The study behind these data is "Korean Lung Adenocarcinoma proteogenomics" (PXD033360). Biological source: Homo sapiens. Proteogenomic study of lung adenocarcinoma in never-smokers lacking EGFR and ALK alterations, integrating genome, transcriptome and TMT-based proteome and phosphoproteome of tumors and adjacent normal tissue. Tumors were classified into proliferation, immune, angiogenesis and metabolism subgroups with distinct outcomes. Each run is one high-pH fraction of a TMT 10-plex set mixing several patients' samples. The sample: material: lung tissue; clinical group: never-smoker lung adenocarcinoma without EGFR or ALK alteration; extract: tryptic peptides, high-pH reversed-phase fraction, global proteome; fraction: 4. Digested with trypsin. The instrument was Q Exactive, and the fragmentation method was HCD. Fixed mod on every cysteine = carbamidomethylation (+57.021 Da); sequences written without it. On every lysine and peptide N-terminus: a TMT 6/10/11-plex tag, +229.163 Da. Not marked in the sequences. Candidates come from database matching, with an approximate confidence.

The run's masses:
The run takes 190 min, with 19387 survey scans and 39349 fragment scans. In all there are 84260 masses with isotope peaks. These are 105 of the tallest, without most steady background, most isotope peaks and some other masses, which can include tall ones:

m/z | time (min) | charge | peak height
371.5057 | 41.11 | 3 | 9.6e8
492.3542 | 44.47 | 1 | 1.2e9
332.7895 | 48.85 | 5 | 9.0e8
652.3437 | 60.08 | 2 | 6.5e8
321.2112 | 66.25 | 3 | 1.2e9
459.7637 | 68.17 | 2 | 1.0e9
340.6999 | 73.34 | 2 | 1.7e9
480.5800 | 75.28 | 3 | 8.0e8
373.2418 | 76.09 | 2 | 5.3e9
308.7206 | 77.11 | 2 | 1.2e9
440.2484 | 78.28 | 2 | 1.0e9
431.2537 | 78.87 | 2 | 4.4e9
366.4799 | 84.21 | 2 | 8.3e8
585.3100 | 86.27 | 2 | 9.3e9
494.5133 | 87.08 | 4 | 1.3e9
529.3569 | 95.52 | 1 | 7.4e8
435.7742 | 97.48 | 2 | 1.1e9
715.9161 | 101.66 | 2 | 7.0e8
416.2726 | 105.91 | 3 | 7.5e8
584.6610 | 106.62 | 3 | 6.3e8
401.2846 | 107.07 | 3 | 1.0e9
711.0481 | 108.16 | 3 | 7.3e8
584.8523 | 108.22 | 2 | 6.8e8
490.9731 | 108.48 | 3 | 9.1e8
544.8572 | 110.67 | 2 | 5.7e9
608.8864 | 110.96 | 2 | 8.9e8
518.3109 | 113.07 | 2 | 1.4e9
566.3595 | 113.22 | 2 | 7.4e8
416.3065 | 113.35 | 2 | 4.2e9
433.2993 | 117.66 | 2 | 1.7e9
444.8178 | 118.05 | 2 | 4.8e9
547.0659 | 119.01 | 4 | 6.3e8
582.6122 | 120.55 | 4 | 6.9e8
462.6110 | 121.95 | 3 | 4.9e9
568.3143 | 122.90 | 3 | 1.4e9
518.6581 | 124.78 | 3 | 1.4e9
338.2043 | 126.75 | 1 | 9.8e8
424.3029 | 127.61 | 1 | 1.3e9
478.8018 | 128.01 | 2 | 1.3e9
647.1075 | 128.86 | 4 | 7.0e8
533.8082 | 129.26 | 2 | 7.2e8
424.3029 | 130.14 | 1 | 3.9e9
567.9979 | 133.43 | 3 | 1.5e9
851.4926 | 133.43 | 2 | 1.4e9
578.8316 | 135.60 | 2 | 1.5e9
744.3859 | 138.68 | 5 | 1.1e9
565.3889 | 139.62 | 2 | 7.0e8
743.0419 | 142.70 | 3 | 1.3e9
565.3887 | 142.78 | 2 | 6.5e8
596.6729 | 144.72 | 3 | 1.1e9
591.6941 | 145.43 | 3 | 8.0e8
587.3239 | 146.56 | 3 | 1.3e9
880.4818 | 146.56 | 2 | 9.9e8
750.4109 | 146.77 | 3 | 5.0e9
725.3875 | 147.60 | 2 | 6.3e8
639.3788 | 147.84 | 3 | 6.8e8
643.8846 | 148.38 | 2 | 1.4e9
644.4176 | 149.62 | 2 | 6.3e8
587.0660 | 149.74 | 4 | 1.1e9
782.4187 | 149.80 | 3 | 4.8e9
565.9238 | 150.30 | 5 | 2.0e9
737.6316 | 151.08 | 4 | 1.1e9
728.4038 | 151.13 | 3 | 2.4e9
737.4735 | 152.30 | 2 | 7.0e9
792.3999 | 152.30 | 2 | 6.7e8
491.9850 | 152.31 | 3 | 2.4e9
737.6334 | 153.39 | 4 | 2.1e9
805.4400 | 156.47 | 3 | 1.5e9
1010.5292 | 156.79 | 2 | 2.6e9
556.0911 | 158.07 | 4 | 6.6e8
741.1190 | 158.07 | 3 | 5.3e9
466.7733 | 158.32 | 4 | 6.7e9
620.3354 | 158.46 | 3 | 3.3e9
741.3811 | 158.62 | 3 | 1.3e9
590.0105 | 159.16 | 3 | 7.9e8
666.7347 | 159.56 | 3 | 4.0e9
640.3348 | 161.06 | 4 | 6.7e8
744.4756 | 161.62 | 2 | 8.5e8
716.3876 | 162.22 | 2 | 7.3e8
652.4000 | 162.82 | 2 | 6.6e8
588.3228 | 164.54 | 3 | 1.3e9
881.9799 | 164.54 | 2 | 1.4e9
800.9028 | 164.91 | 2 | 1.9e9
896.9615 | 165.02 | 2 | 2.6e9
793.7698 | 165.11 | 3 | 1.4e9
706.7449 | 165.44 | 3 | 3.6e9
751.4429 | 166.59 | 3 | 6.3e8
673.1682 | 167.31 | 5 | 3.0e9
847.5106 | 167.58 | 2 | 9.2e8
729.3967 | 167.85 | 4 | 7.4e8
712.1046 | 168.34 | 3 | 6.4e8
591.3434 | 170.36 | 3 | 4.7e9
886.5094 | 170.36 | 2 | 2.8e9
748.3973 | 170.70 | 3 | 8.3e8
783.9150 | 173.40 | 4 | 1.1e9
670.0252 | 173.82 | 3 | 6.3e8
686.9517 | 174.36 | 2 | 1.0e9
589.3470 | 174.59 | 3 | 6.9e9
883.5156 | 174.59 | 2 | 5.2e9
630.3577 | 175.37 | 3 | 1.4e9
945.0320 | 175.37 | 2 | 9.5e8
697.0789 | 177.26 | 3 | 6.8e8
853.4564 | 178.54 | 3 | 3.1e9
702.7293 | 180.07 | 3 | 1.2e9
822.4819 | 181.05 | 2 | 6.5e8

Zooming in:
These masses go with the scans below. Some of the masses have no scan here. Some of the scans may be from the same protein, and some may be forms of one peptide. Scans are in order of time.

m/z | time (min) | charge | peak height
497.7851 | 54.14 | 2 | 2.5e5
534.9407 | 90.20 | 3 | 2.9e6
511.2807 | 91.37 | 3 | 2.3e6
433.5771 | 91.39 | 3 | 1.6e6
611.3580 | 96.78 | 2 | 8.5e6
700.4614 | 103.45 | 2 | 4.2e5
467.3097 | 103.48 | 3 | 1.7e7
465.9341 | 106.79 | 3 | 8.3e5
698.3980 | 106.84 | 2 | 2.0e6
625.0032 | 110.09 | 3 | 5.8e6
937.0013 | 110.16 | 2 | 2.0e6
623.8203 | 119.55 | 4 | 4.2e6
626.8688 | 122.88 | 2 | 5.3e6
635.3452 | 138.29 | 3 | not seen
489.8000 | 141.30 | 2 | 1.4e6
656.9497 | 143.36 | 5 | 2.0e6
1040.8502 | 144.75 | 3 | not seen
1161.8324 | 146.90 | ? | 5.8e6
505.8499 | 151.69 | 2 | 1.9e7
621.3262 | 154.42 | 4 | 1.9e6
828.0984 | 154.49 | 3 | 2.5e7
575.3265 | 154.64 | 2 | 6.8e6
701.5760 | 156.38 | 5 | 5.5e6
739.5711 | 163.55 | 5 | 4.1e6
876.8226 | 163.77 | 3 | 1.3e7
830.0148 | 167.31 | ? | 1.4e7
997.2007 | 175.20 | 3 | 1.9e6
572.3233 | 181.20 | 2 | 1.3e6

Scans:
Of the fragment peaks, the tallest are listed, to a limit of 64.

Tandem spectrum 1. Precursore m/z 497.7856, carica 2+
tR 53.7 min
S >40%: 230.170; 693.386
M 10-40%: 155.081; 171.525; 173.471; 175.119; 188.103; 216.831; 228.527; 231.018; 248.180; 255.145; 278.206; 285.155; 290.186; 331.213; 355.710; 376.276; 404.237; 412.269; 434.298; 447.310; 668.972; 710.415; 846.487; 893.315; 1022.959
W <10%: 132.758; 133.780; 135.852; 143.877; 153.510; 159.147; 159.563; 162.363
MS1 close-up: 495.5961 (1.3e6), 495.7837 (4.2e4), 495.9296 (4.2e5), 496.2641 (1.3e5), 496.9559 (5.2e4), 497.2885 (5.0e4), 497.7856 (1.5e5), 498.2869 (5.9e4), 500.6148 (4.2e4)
Top hit: unassigned

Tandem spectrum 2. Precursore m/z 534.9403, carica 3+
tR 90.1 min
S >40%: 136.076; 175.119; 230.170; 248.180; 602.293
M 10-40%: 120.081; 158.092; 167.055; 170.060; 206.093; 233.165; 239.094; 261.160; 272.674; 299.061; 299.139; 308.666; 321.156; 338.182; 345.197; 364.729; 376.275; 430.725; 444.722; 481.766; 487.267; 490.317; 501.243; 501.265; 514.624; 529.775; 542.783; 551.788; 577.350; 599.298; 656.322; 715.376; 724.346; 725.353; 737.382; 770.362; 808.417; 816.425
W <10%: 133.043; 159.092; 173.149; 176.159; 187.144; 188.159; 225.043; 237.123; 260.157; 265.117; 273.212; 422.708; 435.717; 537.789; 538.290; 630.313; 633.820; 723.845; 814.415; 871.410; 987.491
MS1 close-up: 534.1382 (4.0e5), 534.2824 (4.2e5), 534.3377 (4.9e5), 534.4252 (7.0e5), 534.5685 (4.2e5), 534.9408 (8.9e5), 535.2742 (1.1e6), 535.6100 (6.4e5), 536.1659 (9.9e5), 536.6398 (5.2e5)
Top hit: DRDGNTLTYYR
Posterior probability: 0.99
Protein: Complement component C9 (C9, P02748)
Assignments: immonium Y 136.076, y_1-NH3+ 158.092, y_1+ 175.119, tag ion 230.170, int. TY-CO 237.123, int. TY 265.117, b_3++ 308.666, y_2-NH3+ 321.156, y_2+ 338.182, b_1+ 345.197, b_6-H2O++ 435.717, b_6++ 444.722, y_3+ 501.243, b_7++ 501.265, b_8-H2O++ 542.783, b_8++ 551.788, b_3-NH3+ 599.298, y_4+ 602.293, b_4-NH3+ 656.322, y_5+ 715.376, b_5-NH3+ 770.362, y_6+ 816.425, b_6-NH3+ 871.410, y_8+ 987.491

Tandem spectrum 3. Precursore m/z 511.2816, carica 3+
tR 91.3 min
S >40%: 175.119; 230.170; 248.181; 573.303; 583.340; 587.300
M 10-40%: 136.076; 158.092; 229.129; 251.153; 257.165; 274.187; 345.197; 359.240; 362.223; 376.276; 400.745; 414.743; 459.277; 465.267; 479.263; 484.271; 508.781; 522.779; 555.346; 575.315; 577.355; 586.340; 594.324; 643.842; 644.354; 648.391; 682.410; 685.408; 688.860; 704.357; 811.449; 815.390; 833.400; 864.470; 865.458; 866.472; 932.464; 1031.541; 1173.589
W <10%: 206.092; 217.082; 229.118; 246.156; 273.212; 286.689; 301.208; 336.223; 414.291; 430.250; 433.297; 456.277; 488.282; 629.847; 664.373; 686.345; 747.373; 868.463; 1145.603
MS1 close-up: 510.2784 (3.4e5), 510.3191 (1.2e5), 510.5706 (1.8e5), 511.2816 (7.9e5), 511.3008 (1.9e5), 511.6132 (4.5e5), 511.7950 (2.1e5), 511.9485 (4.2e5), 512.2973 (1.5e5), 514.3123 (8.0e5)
Top hit: DRVVEESELAR
Posterior probability: 0.99
Protein: Complement component C9 (C9, P02748)
Assignments: y_1-NH3+ 158.092, y_1+ 175.119, int. ES 217.082, int. VE 229.118, y_2-NH3+ 229.129, tag ion 230.170, y_2+ 246.156, b_2++ 251.153, b_1+ 345.197, y_3+ 359.240, b_5++ 414.743, b_6++ 479.263, b_2-NH3+ 484.271, y_4+ 488.282, b_7++ 522.779, y_5+ 575.315, b_3-NH3+ 583.340, b_8++ 587.300, y_10++ 594.324, b_9++ 643.842, b_4-NH3+ 682.410, y_6-H2O+ 686.345, y_6+ 704.357, b_5-NH3+ 811.449, y_7-H2O+ 815.390, y_7+ 833.400, y_8+ 932.464, y_9+ 1031.541, a_8+ 1145.603, b_8+ 1173.589

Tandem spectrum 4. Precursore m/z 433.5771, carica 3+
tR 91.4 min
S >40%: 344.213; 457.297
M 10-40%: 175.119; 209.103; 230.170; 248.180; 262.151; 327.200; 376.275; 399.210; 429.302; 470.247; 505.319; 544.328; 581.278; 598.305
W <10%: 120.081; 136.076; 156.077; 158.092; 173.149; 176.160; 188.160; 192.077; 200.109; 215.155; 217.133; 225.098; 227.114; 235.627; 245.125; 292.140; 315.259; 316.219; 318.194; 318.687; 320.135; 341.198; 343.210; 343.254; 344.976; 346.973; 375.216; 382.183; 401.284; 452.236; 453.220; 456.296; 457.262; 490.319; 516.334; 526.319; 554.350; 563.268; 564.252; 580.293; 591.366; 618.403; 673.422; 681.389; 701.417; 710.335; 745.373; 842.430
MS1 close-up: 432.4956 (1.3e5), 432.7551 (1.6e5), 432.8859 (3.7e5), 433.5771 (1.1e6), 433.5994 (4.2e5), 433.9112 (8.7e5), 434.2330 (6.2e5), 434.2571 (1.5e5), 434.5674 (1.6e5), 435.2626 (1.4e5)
Top hit: NIPFQAHSR
Posterior probability: 0.99
Protein: Probable RNA-binding protein 19 (RBM19, Q9Y4C8)
Assignments: immonium F 120.081, y_1-NH3+ 158.092, y_1+ 175.119, y_3++ 200.109, int. AH 209.103, int. HS 225.098, y_4-NH3++ 227.114, tag ion 230.170, y_4++ 235.627, y_2-NH3+ 245.125, y_2+ 262.151, a_1+ 316.219, b_1+ 344.213, y_3-NH3+ 382.183, y_3+ 399.210, a_2+ 429.302, y_4-H2O+ 452.236, y_4-NH3+ 453.220, b_2+ 457.297, y_4+ 470.247, b_3+ 554.350, y_5-H2O+ 580.293, y_5-NH3+ 581.278, y_5+ 598.305, a_4+ 673.422, b_4+ 701.417, y_6+ 745.373, y_7+ 842.430

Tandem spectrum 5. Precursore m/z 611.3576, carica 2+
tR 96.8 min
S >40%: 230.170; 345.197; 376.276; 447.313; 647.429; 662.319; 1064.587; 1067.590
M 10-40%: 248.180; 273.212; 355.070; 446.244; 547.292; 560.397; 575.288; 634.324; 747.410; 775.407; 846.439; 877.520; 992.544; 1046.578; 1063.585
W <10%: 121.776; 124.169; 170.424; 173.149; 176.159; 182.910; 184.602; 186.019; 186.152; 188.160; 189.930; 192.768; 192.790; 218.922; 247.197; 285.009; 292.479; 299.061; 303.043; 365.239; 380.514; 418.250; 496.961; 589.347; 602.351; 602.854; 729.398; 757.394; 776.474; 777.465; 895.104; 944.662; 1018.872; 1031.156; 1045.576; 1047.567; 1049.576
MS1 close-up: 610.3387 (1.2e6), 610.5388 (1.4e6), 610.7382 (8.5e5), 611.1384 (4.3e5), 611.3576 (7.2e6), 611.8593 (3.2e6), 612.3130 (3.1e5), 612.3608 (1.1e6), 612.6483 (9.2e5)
Top hit: DTESLAK
Posterior probability: 0.80
Other contenders: DTESIAK (prob. 0.20)
I/L variants: identical fragment masses.
Protein: Antiviral innate immune response receptor RIG-I (RIGI, O95786) (or a close relative)
Assignments, taking the likeliest candidate: tag ion 230.170, b_1+ 345.197, y_1+ 376.276, a_2+ 418.250, b_2+ 446.244, y_2+ 447.313, a_3+ 547.292, y_3+ 560.397, b_3+ 575.288, prec-H2O++ 602.351, prec-H2O++ iso1 602.854, a_4+ 634.324, y_4+ 647.429, b_4+ 662.319, a_5+ 747.410, b_5-H2O+ 757.394, b_5+ 775.407, y_5+ 776.474, b_6+ 846.439, y_6+ 877.520

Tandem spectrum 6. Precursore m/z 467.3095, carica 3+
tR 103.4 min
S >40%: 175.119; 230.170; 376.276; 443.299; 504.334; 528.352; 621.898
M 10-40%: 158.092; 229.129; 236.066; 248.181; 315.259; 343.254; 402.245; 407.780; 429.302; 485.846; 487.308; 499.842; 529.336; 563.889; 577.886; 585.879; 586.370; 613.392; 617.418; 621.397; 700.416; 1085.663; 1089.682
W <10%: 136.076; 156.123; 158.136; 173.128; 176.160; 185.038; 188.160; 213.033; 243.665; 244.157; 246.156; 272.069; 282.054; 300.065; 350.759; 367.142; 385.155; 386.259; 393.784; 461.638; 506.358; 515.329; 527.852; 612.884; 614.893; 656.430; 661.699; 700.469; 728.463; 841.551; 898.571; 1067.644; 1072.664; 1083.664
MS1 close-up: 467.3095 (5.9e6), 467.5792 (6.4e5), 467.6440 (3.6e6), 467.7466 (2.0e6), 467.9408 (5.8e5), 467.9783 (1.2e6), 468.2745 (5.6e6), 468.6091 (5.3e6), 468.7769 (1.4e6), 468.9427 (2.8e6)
Top hit: IKNAIGVAR
Posterior probability: 0.99
Protein: N(4)-(beta-N-acetylglucosaminyl)-L-asparaginase (AGA, P20933)
Assignments: y_1-NH3+ 158.092, y_1+ 175.119, y_2-NH3+ 229.129, tag ion 230.170, y_2+ 246.156, a_1+ 315.259, b_1+ 343.254, b_2++ 350.759, y_4+ 402.245, b_3++ 407.780, b_4++ 443.299, prec-NH3+++ 461.638, b_5++ 499.842, y_5+ 515.329, b_6++ 528.352, y_8++ 529.336, b_7++ 577.886, y_6+ 586.370, int. KNAI 656.430, y_7+ 700.416

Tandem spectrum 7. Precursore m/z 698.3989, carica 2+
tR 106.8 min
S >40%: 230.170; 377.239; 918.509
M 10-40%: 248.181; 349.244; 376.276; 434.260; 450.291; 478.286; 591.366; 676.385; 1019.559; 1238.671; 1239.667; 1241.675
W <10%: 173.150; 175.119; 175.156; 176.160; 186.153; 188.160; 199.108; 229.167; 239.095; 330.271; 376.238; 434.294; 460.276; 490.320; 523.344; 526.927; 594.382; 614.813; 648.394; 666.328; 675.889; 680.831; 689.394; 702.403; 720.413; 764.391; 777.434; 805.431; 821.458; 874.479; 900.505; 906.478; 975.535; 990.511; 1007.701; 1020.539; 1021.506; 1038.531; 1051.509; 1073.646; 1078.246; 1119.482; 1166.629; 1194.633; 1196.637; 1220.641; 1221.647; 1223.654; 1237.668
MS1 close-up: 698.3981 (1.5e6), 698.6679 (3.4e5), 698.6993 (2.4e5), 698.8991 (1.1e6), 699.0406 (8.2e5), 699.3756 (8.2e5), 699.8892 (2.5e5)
Top hit: FTPTETNK
Posterior probability: 0.99
Protein: Complement component C9 (C9, P02748)
Assignments: int. TP 199.108, tag ion 230.170, a_1+ 349.244, y_1+ 376.276, b_1+ 377.239, a_2+ 450.291, b_2-H2O+ 460.276, b_2+ 478.286, y_2+ 490.320, y_3+ 591.366, a_4+ 648.394, b_4+ 676.385, prec-H2O++ 689.394, y_4-H2O+ 702.403, y_4+ 720.413, a_5+ 777.434, b_5+ 805.431, y_5+ 821.458, y_6-H2O+ 900.505, b_6+ 906.478, y_6+ 918.509, y_7+ 1019.559

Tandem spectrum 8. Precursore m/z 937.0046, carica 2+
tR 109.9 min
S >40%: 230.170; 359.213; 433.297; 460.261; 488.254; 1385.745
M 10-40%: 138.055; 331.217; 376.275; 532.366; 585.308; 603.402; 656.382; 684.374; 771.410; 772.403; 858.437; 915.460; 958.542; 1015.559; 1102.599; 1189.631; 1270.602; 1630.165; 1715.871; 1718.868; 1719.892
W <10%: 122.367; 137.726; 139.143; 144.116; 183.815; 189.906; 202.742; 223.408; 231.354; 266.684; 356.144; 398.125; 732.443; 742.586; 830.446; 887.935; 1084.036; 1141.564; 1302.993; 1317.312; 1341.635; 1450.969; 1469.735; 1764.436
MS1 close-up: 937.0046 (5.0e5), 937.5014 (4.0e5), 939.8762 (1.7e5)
Top hit: EEPVSSGPEEAVGK
Posterior probability: 0.99
Protein: Nucleolar protein 56 (NOP56, O00567)
Assignments: tag ion 230.170, a_1+ 331.217, int. PEE 356.144, b_1+ 359.213, y_1+ 376.275, y_2+ 433.297, a_2+ 460.261, b_2+ 488.254, y_3+ 532.366, b_3+ 585.308, y_4+ 603.402, a_4+ 656.382, b_4+ 684.374, y_5+ 732.443, b_5+ 771.410, a_6+ 830.446, b_6+ 858.437, b_7+ 915.460, y_7+ 958.542, y_8+ 1015.559, y_9+ 1102.599, b_9+ 1141.564, y_10+ 1189.631, b_10+ 1270.602, b_11+ 1341.635, y_12+ 1385.745

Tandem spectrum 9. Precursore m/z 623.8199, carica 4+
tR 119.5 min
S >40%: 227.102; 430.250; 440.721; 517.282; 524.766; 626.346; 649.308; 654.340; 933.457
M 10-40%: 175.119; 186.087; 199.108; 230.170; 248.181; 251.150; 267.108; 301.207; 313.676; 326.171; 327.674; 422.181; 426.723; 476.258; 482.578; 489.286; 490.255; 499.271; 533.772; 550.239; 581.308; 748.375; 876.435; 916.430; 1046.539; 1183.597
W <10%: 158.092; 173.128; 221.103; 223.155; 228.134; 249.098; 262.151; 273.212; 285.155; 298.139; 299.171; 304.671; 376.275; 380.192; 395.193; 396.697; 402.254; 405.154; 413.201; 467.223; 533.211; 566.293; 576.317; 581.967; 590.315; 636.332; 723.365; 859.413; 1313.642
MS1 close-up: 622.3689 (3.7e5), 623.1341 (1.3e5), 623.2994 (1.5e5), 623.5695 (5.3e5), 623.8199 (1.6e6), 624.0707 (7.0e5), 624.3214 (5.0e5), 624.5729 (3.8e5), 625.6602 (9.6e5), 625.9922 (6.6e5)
Top hit: unknown

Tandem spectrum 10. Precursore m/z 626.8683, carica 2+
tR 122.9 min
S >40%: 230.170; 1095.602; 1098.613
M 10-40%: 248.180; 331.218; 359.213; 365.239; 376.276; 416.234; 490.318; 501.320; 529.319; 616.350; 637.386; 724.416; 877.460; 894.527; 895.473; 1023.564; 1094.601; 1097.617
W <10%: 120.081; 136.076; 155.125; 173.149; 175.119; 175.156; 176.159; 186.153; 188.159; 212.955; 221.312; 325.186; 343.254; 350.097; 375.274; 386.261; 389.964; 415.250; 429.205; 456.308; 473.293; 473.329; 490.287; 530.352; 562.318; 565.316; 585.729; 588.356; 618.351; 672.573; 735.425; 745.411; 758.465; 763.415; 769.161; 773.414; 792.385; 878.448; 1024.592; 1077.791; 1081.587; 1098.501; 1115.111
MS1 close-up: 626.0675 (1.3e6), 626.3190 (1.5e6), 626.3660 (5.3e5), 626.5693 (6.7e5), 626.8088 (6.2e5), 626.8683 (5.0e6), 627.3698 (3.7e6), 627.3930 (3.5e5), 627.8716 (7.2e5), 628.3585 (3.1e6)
Top hit: EGLSFNK
Posterior probability: 0.99
Protein: DBH-like monooxygenase protein 1 (MOXD1, Q6UVY6)
Assignments: immonium F 120.081, tag ion 230.170, a_1+ 331.218, b_1+ 359.213, y_1+ 376.276, b_2+ 416.234, y_2-NH3+ 473.293, y_2+ 490.318, a_3+ 501.320, b_3+ 529.319, a_4+ 588.356, b_4+ 616.350, prec-NH3++ 618.351, y_3+ 637.386, y_4+ 724.416, a_5+ 735.425, b_5-H2O+ 745.411, b_5+ 763.415, b_6+ 877.460, y_6+ 894.527

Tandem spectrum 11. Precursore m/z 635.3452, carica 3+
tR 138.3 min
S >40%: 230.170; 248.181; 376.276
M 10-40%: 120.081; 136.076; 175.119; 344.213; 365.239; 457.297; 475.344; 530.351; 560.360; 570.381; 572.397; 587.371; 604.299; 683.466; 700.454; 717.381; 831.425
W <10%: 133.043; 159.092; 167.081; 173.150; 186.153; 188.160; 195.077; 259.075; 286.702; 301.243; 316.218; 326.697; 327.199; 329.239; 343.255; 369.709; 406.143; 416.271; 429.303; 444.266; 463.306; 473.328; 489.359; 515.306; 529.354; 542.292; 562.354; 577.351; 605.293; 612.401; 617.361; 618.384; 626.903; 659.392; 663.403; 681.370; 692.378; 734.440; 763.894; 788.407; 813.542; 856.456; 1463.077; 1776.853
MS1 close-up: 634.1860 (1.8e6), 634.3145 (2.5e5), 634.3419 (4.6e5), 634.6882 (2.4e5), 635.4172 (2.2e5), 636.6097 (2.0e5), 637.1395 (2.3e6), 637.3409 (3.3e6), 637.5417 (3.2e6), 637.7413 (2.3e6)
Top hit: VDCLNINCNPVK
Posterior probability: 0.99
Protein: Cytoplasmic dynein 2 heavy chain 1 (DYNC2H1, Q8NCM8)
Assignments: immonium C(cam) 133.043, tag ion 230.170, y_3++ 286.702, a_1+ 301.243, b_1+ 329.239, y_1+ 376.276, a_2+ 416.271, b_2+ 444.266, y_2+ 475.344, y_3+ 572.397, b_3+ 604.299, b_4+ 717.381, b_5+ 831.425

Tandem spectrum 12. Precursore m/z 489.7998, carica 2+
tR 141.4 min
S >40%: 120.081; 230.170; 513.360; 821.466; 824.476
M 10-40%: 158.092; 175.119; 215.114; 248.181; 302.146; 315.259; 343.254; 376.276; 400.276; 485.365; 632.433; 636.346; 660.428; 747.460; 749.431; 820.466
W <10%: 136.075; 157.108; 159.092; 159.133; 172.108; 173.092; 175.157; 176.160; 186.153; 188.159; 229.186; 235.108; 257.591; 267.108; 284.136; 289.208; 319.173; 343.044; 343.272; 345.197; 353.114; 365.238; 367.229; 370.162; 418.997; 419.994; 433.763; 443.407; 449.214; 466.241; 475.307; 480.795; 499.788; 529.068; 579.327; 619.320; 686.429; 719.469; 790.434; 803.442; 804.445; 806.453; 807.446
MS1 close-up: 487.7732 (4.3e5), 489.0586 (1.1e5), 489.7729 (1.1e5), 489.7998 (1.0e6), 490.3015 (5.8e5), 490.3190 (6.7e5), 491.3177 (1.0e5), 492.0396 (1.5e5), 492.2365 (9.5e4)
Top hit: LGLFSGR
Posterior probability: 0.99
Protein: Integrator complex subunit 5 (INTS5, Q6P9B9)
Assignments: immonium F 120.081, y_1-H2O+ 157.108, y_1-NH3+ 158.092, y_1+ 175.119, y_2-NH3+ 215.114, tag ion 230.170, int. FS 235.108, y_3-NH3+ 302.146, a_1+ 315.259, y_3+ 319.173, b_1+ 343.254, b_2+ 400.276, y_4-NH3+ 449.214, y_4+ 466.241, prec-H2O++ 480.795, a_3+ 485.365, b_3+ 513.360, y_5+ 579.327, y_6-NH3+ 619.320, a_4+ 632.433, y_6+ 636.346, b_4+ 660.428, a_5+ 719.469, b_5+ 747.460

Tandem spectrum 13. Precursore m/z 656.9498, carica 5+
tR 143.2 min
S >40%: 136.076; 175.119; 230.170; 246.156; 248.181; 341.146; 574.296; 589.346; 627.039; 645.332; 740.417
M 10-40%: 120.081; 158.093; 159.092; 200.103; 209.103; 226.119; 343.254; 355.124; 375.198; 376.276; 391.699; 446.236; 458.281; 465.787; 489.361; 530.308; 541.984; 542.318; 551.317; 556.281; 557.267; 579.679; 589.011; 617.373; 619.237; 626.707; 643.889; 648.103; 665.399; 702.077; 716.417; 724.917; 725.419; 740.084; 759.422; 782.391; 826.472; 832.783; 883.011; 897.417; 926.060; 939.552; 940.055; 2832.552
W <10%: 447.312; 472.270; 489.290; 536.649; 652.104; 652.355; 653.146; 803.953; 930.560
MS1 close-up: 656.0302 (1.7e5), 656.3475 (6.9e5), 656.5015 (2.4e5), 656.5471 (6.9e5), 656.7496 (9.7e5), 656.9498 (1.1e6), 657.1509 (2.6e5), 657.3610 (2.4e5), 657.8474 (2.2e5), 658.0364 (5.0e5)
Top hit: LDKDEIRHWILPQDYDHAQAEAR isolated at M+3
Posterior probability: 0.99
Protein: Reticulocalbin-1 (RCN1, Q15293)
Assignments: immonium Y 136.076, y_1-NH3+ 158.093, immonium W 159.092, y_1+ 175.119, int. AQ 200.103, int. HA 209.103, int. PQ 226.119, tag ion 230.170, y_2+ 246.156, int. PQD 341.146, b_1+ 343.254, y_3+ 375.198, y_7++ 391.699, y_4+ 446.236, b_2+ 458.281, b_4++ 465.787, b_8+++ 489.290, b_5++ 530.308, b_9+++ 551.317, y_5-H2O+ 556.281, y_5-NH3+ 557.267, y_5+ 574.296, b_10+++ 589.011, b_10+++ iso1 589.346, int. PQDYD 619.237, b_11+++ 626.707, b_11+++ iso1 627.039, y_6+ 645.332, b_8-NH3++ 724.917, b_8-NH3++ iso1 725.419, b_14+++ 740.084, b_14+++ iso1 740.417, y_7+ 782.391, b_9++ 826.472, b_16+++ 832.783, b_10++ 883.011, y_8+ 897.417, b_4+ 930.560, b_11++ 939.552, b_11++ iso1 940.055

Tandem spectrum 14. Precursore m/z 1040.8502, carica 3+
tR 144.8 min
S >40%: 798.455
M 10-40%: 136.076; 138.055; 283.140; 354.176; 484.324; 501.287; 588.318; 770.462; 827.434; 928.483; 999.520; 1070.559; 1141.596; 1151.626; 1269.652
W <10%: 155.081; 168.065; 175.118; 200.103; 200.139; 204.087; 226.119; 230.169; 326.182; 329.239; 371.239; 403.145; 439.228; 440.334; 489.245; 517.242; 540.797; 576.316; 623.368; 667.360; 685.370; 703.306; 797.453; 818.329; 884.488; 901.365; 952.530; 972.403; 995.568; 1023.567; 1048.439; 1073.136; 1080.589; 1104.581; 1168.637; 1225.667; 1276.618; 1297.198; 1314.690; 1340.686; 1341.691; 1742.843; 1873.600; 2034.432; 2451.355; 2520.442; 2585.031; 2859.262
Top hit: VGDSPIPGAGAYADDTAGAAAATGNGDILM[+15.9949]R
Posterior probability: 0.90
Protein: N(4)-(beta-N-acetylglucosaminyl)-L-asparaginase (AGA, P20933)
Assignments: immonium Y 136.076, int. PG 155.081, y_1+ 175.118, int. AGA 200.103, int. PGA 226.119, tag ion 230.169, int. PGAG 283.140, b_1+ 329.239, int. PGAGA 354.176, y_3-CH4SO+ 371.239, int. ADDT 403.145, y_4-CH4SO+ 484.324, b_3+ 501.287, int. PGAGAY 517.242, b_4+ 588.318, b_5-H2O+ 667.360, b_5+ 685.370, a_6+ 770.462, b_6+ 798.455, y_8-CH4SO+ 827.434, y_9-CH4SO+ 928.483, b_8+ 952.530, a_9+ 995.568, y_10-CH4SO+ 999.520, b_9+ 1023.567, y_11-CH4SO+ 1070.559, b_10+ 1080.589, y_12-CH4SO+ 1141.596, b_11+ 1151.626, y_14-CH4SO+ 1269.652, b_12+ 1314.690, y_15-CH4SO+ 1340.686, y_15-CH4SO+ iso1 1341.691

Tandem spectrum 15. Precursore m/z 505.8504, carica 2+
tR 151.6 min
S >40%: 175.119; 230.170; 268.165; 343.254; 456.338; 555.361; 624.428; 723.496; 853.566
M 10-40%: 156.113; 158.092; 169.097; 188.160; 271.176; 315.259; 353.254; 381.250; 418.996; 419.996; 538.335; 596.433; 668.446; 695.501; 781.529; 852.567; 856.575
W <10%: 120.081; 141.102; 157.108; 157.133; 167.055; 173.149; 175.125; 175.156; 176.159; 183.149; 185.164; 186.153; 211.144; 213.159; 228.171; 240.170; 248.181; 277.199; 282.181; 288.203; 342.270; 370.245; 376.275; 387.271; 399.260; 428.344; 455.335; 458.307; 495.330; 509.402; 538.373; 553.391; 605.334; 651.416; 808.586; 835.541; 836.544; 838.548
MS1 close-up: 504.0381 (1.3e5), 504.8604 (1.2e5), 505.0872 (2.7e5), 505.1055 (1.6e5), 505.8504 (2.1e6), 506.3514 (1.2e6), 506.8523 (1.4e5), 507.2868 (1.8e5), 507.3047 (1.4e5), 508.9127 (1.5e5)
Top hit: LLPAVLR
Posterior probability: 0.99
Protein: Myotubularin-related protein 5 (SBF1, O95248)
Assignments: int. PA-CO 141.102, y_1-H2O+ 157.108, y_1-NH3+ 158.092, int. PA 169.097, y_1+ 175.119, int. LP-CO 183.149, int. VL-CO 185.164, int. LP 211.144, int. VL 213.159, tag ion 230.170, int. PAV 268.165, y_2-NH3+ 271.176, int. LPA 282.181, y_2+ 288.203, a_1+ 315.259, b_1+ 343.254, y_3-NH3+ 370.245, int. LPAV 381.250, y_3+ 387.271, a_2+ 428.344, b_2+ 456.338, y_4+ 458.307, y_5-NH3+ 538.335, b_3+ 553.391, y_5+ 555.361, a_4+ 596.433, b_4+ 624.428, y_6-NH3+ 651.416, y_6+ 668.446, a_5+ 695.501, b_5+ 723.496

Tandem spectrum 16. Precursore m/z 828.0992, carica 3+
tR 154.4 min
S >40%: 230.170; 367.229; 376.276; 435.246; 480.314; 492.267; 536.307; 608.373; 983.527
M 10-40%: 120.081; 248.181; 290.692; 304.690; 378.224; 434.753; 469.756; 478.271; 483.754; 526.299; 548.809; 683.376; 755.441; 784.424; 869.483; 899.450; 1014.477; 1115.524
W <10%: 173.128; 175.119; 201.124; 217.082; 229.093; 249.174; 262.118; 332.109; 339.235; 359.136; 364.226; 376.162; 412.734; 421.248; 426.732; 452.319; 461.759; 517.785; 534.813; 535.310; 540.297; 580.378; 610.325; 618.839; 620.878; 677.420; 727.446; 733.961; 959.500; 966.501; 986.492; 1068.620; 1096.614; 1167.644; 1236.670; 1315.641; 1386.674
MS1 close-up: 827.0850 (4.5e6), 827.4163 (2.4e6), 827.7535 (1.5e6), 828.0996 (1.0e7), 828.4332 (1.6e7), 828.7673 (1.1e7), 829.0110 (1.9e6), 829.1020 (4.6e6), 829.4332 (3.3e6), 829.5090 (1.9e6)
Top hit: HLQFNNIASITDDTFCK
Posterior probability: 0.99
Protein: Mimecan (OGN, P20774)
Assignments: immonium F 120.081, int. SI-CO 173.128, int. SI 201.124, int. TD 217.082, int. NN 229.093, tag ion 230.170, int. FN 262.118, b_3++ 304.690, int. TDD 332.109, a_1+ 339.235, b_1+ 367.229, int. FNN 376.162, y_1+ 376.276, b_4++ 378.224, b_5-NH3++ 426.732, b_5++ 435.246, a_2+ 452.319, b_2+ 480.314, b_6-NH3++ 483.754, b_6++ 492.267, y_2+ 536.307, b_7-NH3++ 540.297, b_7++ 548.809, a_3+ 580.378, b_3+ 608.373, b_9-H2O++ 618.839, y_3+ 683.376, a_4+ 727.446, b_4+ 755.441, y_4+ 784.424, b_5+ 869.483, y_5+ 899.450, b_6-NH3+ 966.501, b_6+ 983.527, y_6+ 1014.477, a_7+ 1068.620, b_7+ 1096.614, y_7+ 1115.524, b_8+ 1167.644, b_9-H2O+ 1236.670, y_9+ 1315.641, y_10+ 1386.674

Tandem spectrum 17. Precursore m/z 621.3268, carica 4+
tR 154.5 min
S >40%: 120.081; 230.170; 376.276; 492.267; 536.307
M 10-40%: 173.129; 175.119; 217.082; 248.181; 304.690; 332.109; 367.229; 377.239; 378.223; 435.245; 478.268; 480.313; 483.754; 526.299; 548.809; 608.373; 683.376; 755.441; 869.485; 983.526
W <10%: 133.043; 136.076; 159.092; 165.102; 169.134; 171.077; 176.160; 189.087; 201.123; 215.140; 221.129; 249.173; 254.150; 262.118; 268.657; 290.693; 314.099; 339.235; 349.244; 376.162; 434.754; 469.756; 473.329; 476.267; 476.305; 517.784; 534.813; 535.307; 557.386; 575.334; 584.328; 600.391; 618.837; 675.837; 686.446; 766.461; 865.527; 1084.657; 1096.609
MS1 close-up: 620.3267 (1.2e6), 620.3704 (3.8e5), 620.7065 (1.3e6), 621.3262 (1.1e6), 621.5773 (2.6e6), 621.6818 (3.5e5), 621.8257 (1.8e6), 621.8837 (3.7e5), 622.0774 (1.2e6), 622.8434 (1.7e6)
The same neutral mass as scan 16, at another charge and at about the same time. Recurring here: that scan's b_5++, b_6+, b_6++, b_7+, b_7++, y_1+, y_2+ and y_3+.
Top hit: HLQFNNIASITDDTFCK
Posterior probability: 0.99
Protein: Mimecan (OGN, P20774)
Assignments: immonium F 120.081, immonium C(cam) 133.043, int. SI-CO 173.129, int. TD-CO 189.087, int. SI 201.123, int. IT 215.140, int. TD 217.082, tag ion 230.170, int. FN 262.118, y_2++ 268.657, b_3++ 304.690, int. TDD-H2O 314.099, int. TDD 332.109, a_1+ 339.235, b_1+ 367.229, int. FNN 376.162, y_1+ 376.276, b_4++ 378.223, b_5++ 435.245, b_2+ 480.313, b_6-NH3++ 483.754, b_6++ 492.267, y_2+ 536.307, b_7++ 548.809, b_8++ 584.328, b_3+ 608.373, b_9-H2O++ 618.837, y_3+ 683.376, b_4+ 755.441, b_5+ 869.485, b_6+ 983.526, b_7+ 1096.609

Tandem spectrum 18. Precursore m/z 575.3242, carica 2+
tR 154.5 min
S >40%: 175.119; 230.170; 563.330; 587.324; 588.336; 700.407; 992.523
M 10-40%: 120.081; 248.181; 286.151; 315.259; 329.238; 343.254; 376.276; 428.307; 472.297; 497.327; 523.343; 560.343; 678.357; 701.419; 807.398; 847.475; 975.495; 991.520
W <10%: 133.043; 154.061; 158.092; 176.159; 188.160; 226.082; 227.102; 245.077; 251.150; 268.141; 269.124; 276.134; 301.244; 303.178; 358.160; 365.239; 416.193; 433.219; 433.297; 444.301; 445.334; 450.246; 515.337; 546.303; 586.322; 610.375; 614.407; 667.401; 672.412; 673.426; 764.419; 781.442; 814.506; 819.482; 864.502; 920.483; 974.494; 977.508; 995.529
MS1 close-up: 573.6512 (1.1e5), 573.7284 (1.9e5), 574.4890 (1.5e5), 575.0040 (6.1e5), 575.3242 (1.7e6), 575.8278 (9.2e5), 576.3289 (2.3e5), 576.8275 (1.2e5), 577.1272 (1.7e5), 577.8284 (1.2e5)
Top hit: LEDLFQR
Posterior probability: 0.99
Protein: Lysophospholipase D GDPD3 (GDPD3, Q7L5L3)
Assignments: immonium F 120.081, y_1-NH3+ 158.092, y_1+ 175.119, tag ion 230.170, int. ED 245.077, int. FQ 276.134, y_2-NH3+ 286.151, y_2+ 303.178, a_1+ 315.259, b_1+ 343.254, int. EDL 358.160, y_3-NH3+ 433.219, a_2+ 444.301, y_3+ 450.246, b_2+ 472.297, y_4-NH3+ 546.303, y_4+ 563.330, b_3+ 587.324, a_4+ 672.412, y_5+ 678.357, b_4+ 700.407, y_6+ 807.398, a_5+ 819.482, b_5+ 847.475
Probably co-isolated: VVCLIQNGSFK [z=3] - y_1+ 376.276, b_2+ 428.307, y_2+ 523.343, b_3+ 588.336, y_3+ 610.375, y_4+ 667.401, b_4+ 701.419, y_5+ 781.442, b_5+ 814.506

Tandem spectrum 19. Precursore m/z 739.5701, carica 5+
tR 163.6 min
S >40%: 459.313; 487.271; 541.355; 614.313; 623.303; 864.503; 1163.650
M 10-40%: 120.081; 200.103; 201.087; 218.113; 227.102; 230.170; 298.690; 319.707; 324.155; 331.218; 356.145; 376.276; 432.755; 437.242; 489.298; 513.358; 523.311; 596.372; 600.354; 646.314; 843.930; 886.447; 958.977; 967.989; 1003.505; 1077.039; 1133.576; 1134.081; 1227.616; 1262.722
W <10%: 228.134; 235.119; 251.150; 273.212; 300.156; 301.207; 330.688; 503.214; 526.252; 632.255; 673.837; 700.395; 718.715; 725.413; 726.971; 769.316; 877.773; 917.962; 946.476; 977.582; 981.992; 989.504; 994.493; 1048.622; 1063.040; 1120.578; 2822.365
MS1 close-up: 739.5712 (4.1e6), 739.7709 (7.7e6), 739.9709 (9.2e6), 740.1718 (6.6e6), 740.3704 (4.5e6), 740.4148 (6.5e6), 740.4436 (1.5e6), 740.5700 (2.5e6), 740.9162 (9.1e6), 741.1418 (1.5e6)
Top hit: AADLNGDLTATREEFTAFLHPEEFEHM[+15.9949]K
Posterior probability: 0.90
Protein: Reticulocalbin-1 (RCN1, Q15293)
Assignments: immonium F 120.081, tag ion 230.170, a_1+ 273.212, y_3-CH4SO++ 298.690, int. ADL 300.156, b_1+ 301.207, y_3++ 330.688, int. PEE 356.145, y_1+ 376.276, y_2-CH4SO+ 459.313, b_3+ 487.271, int. PEEF 503.214, y_2+ 523.311, y_3-CH4SO+ 596.372, b_4+ 600.354, y_8-CH4SO++ 614.313, int. PEEFE 632.255, y_8++ 646.314, y_4-CH4SO+ 725.413, int. PEEFEH 769.316, b_14++ 843.930, b_7+ 886.447, b_16-H2O++ 958.977, b_16++ 967.989, b_17-H2O++ 994.493, b_17++ 1003.505, b_18++ 1077.039, b_19++ 1133.576, b_19++ iso1 1134.081, y_8-CH4SO+ 1227.616

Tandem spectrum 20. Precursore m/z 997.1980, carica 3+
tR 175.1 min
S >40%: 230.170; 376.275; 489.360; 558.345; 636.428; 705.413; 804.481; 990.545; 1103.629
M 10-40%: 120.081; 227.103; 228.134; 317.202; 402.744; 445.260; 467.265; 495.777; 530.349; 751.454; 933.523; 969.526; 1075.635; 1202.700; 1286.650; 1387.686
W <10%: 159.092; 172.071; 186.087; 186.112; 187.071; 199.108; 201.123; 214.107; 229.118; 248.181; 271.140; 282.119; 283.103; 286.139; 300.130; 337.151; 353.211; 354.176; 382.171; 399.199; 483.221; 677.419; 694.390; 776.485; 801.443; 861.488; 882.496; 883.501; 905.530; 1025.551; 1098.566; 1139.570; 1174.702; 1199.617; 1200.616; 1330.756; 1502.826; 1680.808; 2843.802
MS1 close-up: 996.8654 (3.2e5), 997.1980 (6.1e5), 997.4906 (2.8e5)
Top hit: SQLFVEGLVQGN[+0.9840]VTSTESMDFLK isolated at M+1
Posterior probability: 0.55
Other contenders: SQLFVEGLVQGNVTSTESMDFLK isolated at M+2 (prob. 0.35)
Deamidation and a 13C precursor both add about 1 Da.
Protein: Nardilysin (NRDC, O43847)
Assignments, taking the likeliest candidate: immonium F 120.081, int. QG 186.087, int. EG 187.071, int. VT 201.123, int. VQ 228.134, int. VE 229.118, tag ion 230.170, int. VEG 286.139, b_1+ 317.202, y_1+ 376.275, b_2+ 445.260, y_2+ 489.360, a_3+ 530.349, b_3+ 558.345, y_3+ 636.428, a_4+ 677.419, b_4+ 705.413, y_4+ 751.454, a_5+ 776.485, b_5+ 804.481, y_5+ 882.496, y_5+ iso1 883.501, a_6+ 905.530, b_6+ 933.523, y_6+ 969.526, b_7+ 990.545, a_8+ 1075.635, y_7+ 1098.566, b_8+ 1103.629, a_9+ 1174.702, y_8+ 1199.617, y_8+ iso1 1200.616, b_9+ 1202.700, y_9+ 1286.650, b_10+ 1330.756, y_10+ 1387.686

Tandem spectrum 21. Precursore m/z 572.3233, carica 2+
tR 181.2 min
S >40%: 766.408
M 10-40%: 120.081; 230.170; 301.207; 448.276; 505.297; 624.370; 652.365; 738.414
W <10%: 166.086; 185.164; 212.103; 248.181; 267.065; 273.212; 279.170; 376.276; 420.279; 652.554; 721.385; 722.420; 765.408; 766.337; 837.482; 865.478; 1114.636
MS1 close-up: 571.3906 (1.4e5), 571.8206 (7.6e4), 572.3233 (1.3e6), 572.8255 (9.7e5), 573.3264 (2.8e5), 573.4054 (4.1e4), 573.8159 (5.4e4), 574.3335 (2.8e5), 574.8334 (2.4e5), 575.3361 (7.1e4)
Top hit: AFGFNVLF
Posterior probability: 0.99
Protein: C-terminal-binding protein 1 (CTBP1, Q13363)
Assignments: immonium F 120.081, y_1+ 166.086, tag ion 230.170, a_1+ 273.212, y_2+ 279.170, b_1+ 301.207, a_2+ 420.279, b_2+ 448.276, b_3+ 505.297, a_4+ 624.370, b_4+ 652.365, a_5+ 738.414, b_5+ 766.408, a_6+ 837.482, b_6+ 865.478

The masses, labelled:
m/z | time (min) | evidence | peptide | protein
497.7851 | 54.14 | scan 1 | unlabelled | -
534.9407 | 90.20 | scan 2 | DRDGNTLTYYR | C9
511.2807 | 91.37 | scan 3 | DRVVEESELAR | C9
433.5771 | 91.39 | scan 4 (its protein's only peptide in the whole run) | NIPFQAHSR | RBM19 (rests on one peptide)
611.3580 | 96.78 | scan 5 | DTESLAK (I or L uncertain) | RIGI (or a close relative)
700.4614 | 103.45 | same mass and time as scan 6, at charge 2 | IKNAIGVAR | AGA
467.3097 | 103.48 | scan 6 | IKNAIGVAR | AGA
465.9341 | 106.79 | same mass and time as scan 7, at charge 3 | FTPTETNK | C9
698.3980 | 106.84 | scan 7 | FTPTETNK | C9
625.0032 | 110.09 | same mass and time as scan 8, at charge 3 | EEPVSSGPEEAVGK | NOP56
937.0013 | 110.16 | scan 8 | EEPVSSGPEEAVGK | NOP56
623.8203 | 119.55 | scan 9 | unlabelled | -
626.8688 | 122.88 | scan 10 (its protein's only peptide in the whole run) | EGLSFNK | MOXD1 (rests on one peptide)
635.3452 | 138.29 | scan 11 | VDCLNINCNPVK | DYNC2H1
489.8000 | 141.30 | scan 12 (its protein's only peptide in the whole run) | LGLFSGR | INTS5 (rests on one peptide)
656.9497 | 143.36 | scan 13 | LDKDEIRHWILPQDYDHAQAEAR isolated at M+3 | RCN1
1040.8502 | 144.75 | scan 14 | VGDSPIPGAGAYADDTAGAAAATGNGDILM[+15.9949]R | AGA
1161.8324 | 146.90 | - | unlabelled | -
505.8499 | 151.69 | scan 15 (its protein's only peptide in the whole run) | LLPAVLR | SBF1 (rests on one peptide)
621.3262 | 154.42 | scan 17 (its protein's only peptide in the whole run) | HLQFNNIASITDDTFCK | OGN (rests on one peptide)
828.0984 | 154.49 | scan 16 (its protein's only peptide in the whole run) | HLQFNNIASITDDTFCK | OGN (rests on one peptide)
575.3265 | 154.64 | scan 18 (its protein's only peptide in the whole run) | LEDLFQR | GDPD3 (rests on one peptide)
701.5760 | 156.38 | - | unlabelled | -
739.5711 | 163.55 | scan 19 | AADLNGDLTATREEFTAFLHPEEFEHM[+15.9949]K | RCN1
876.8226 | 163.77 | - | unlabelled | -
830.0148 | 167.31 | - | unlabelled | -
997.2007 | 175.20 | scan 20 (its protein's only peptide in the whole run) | SQLFVEGLVQGN[+0.9840]VTSTESMDFLK isolated at M+1 (uncertain) | NRDC (rests on one peptide)
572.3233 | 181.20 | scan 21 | AFGFNVLF | CTBP1

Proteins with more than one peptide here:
- Scans 2, 3 and 7: 3 peptides of Complement component C9 (C9, P02748). These scans cover residues 144-154, 184-194 and 243-250 of its 559 residues.
- Scans 6 and 14: 2 peptides of N(4)-(beta-N-acetylglucosaminyl)-L-asparaginase (AGA, P20933). These scans cover residues 108-116 and 235-265 of its 346 residues.
- Scans 13 and 19: 2 peptides of Reticulocalbin-1 (RCN1, Q15293). These scans cover residues 177-204 and 264-286 of its 331 residues.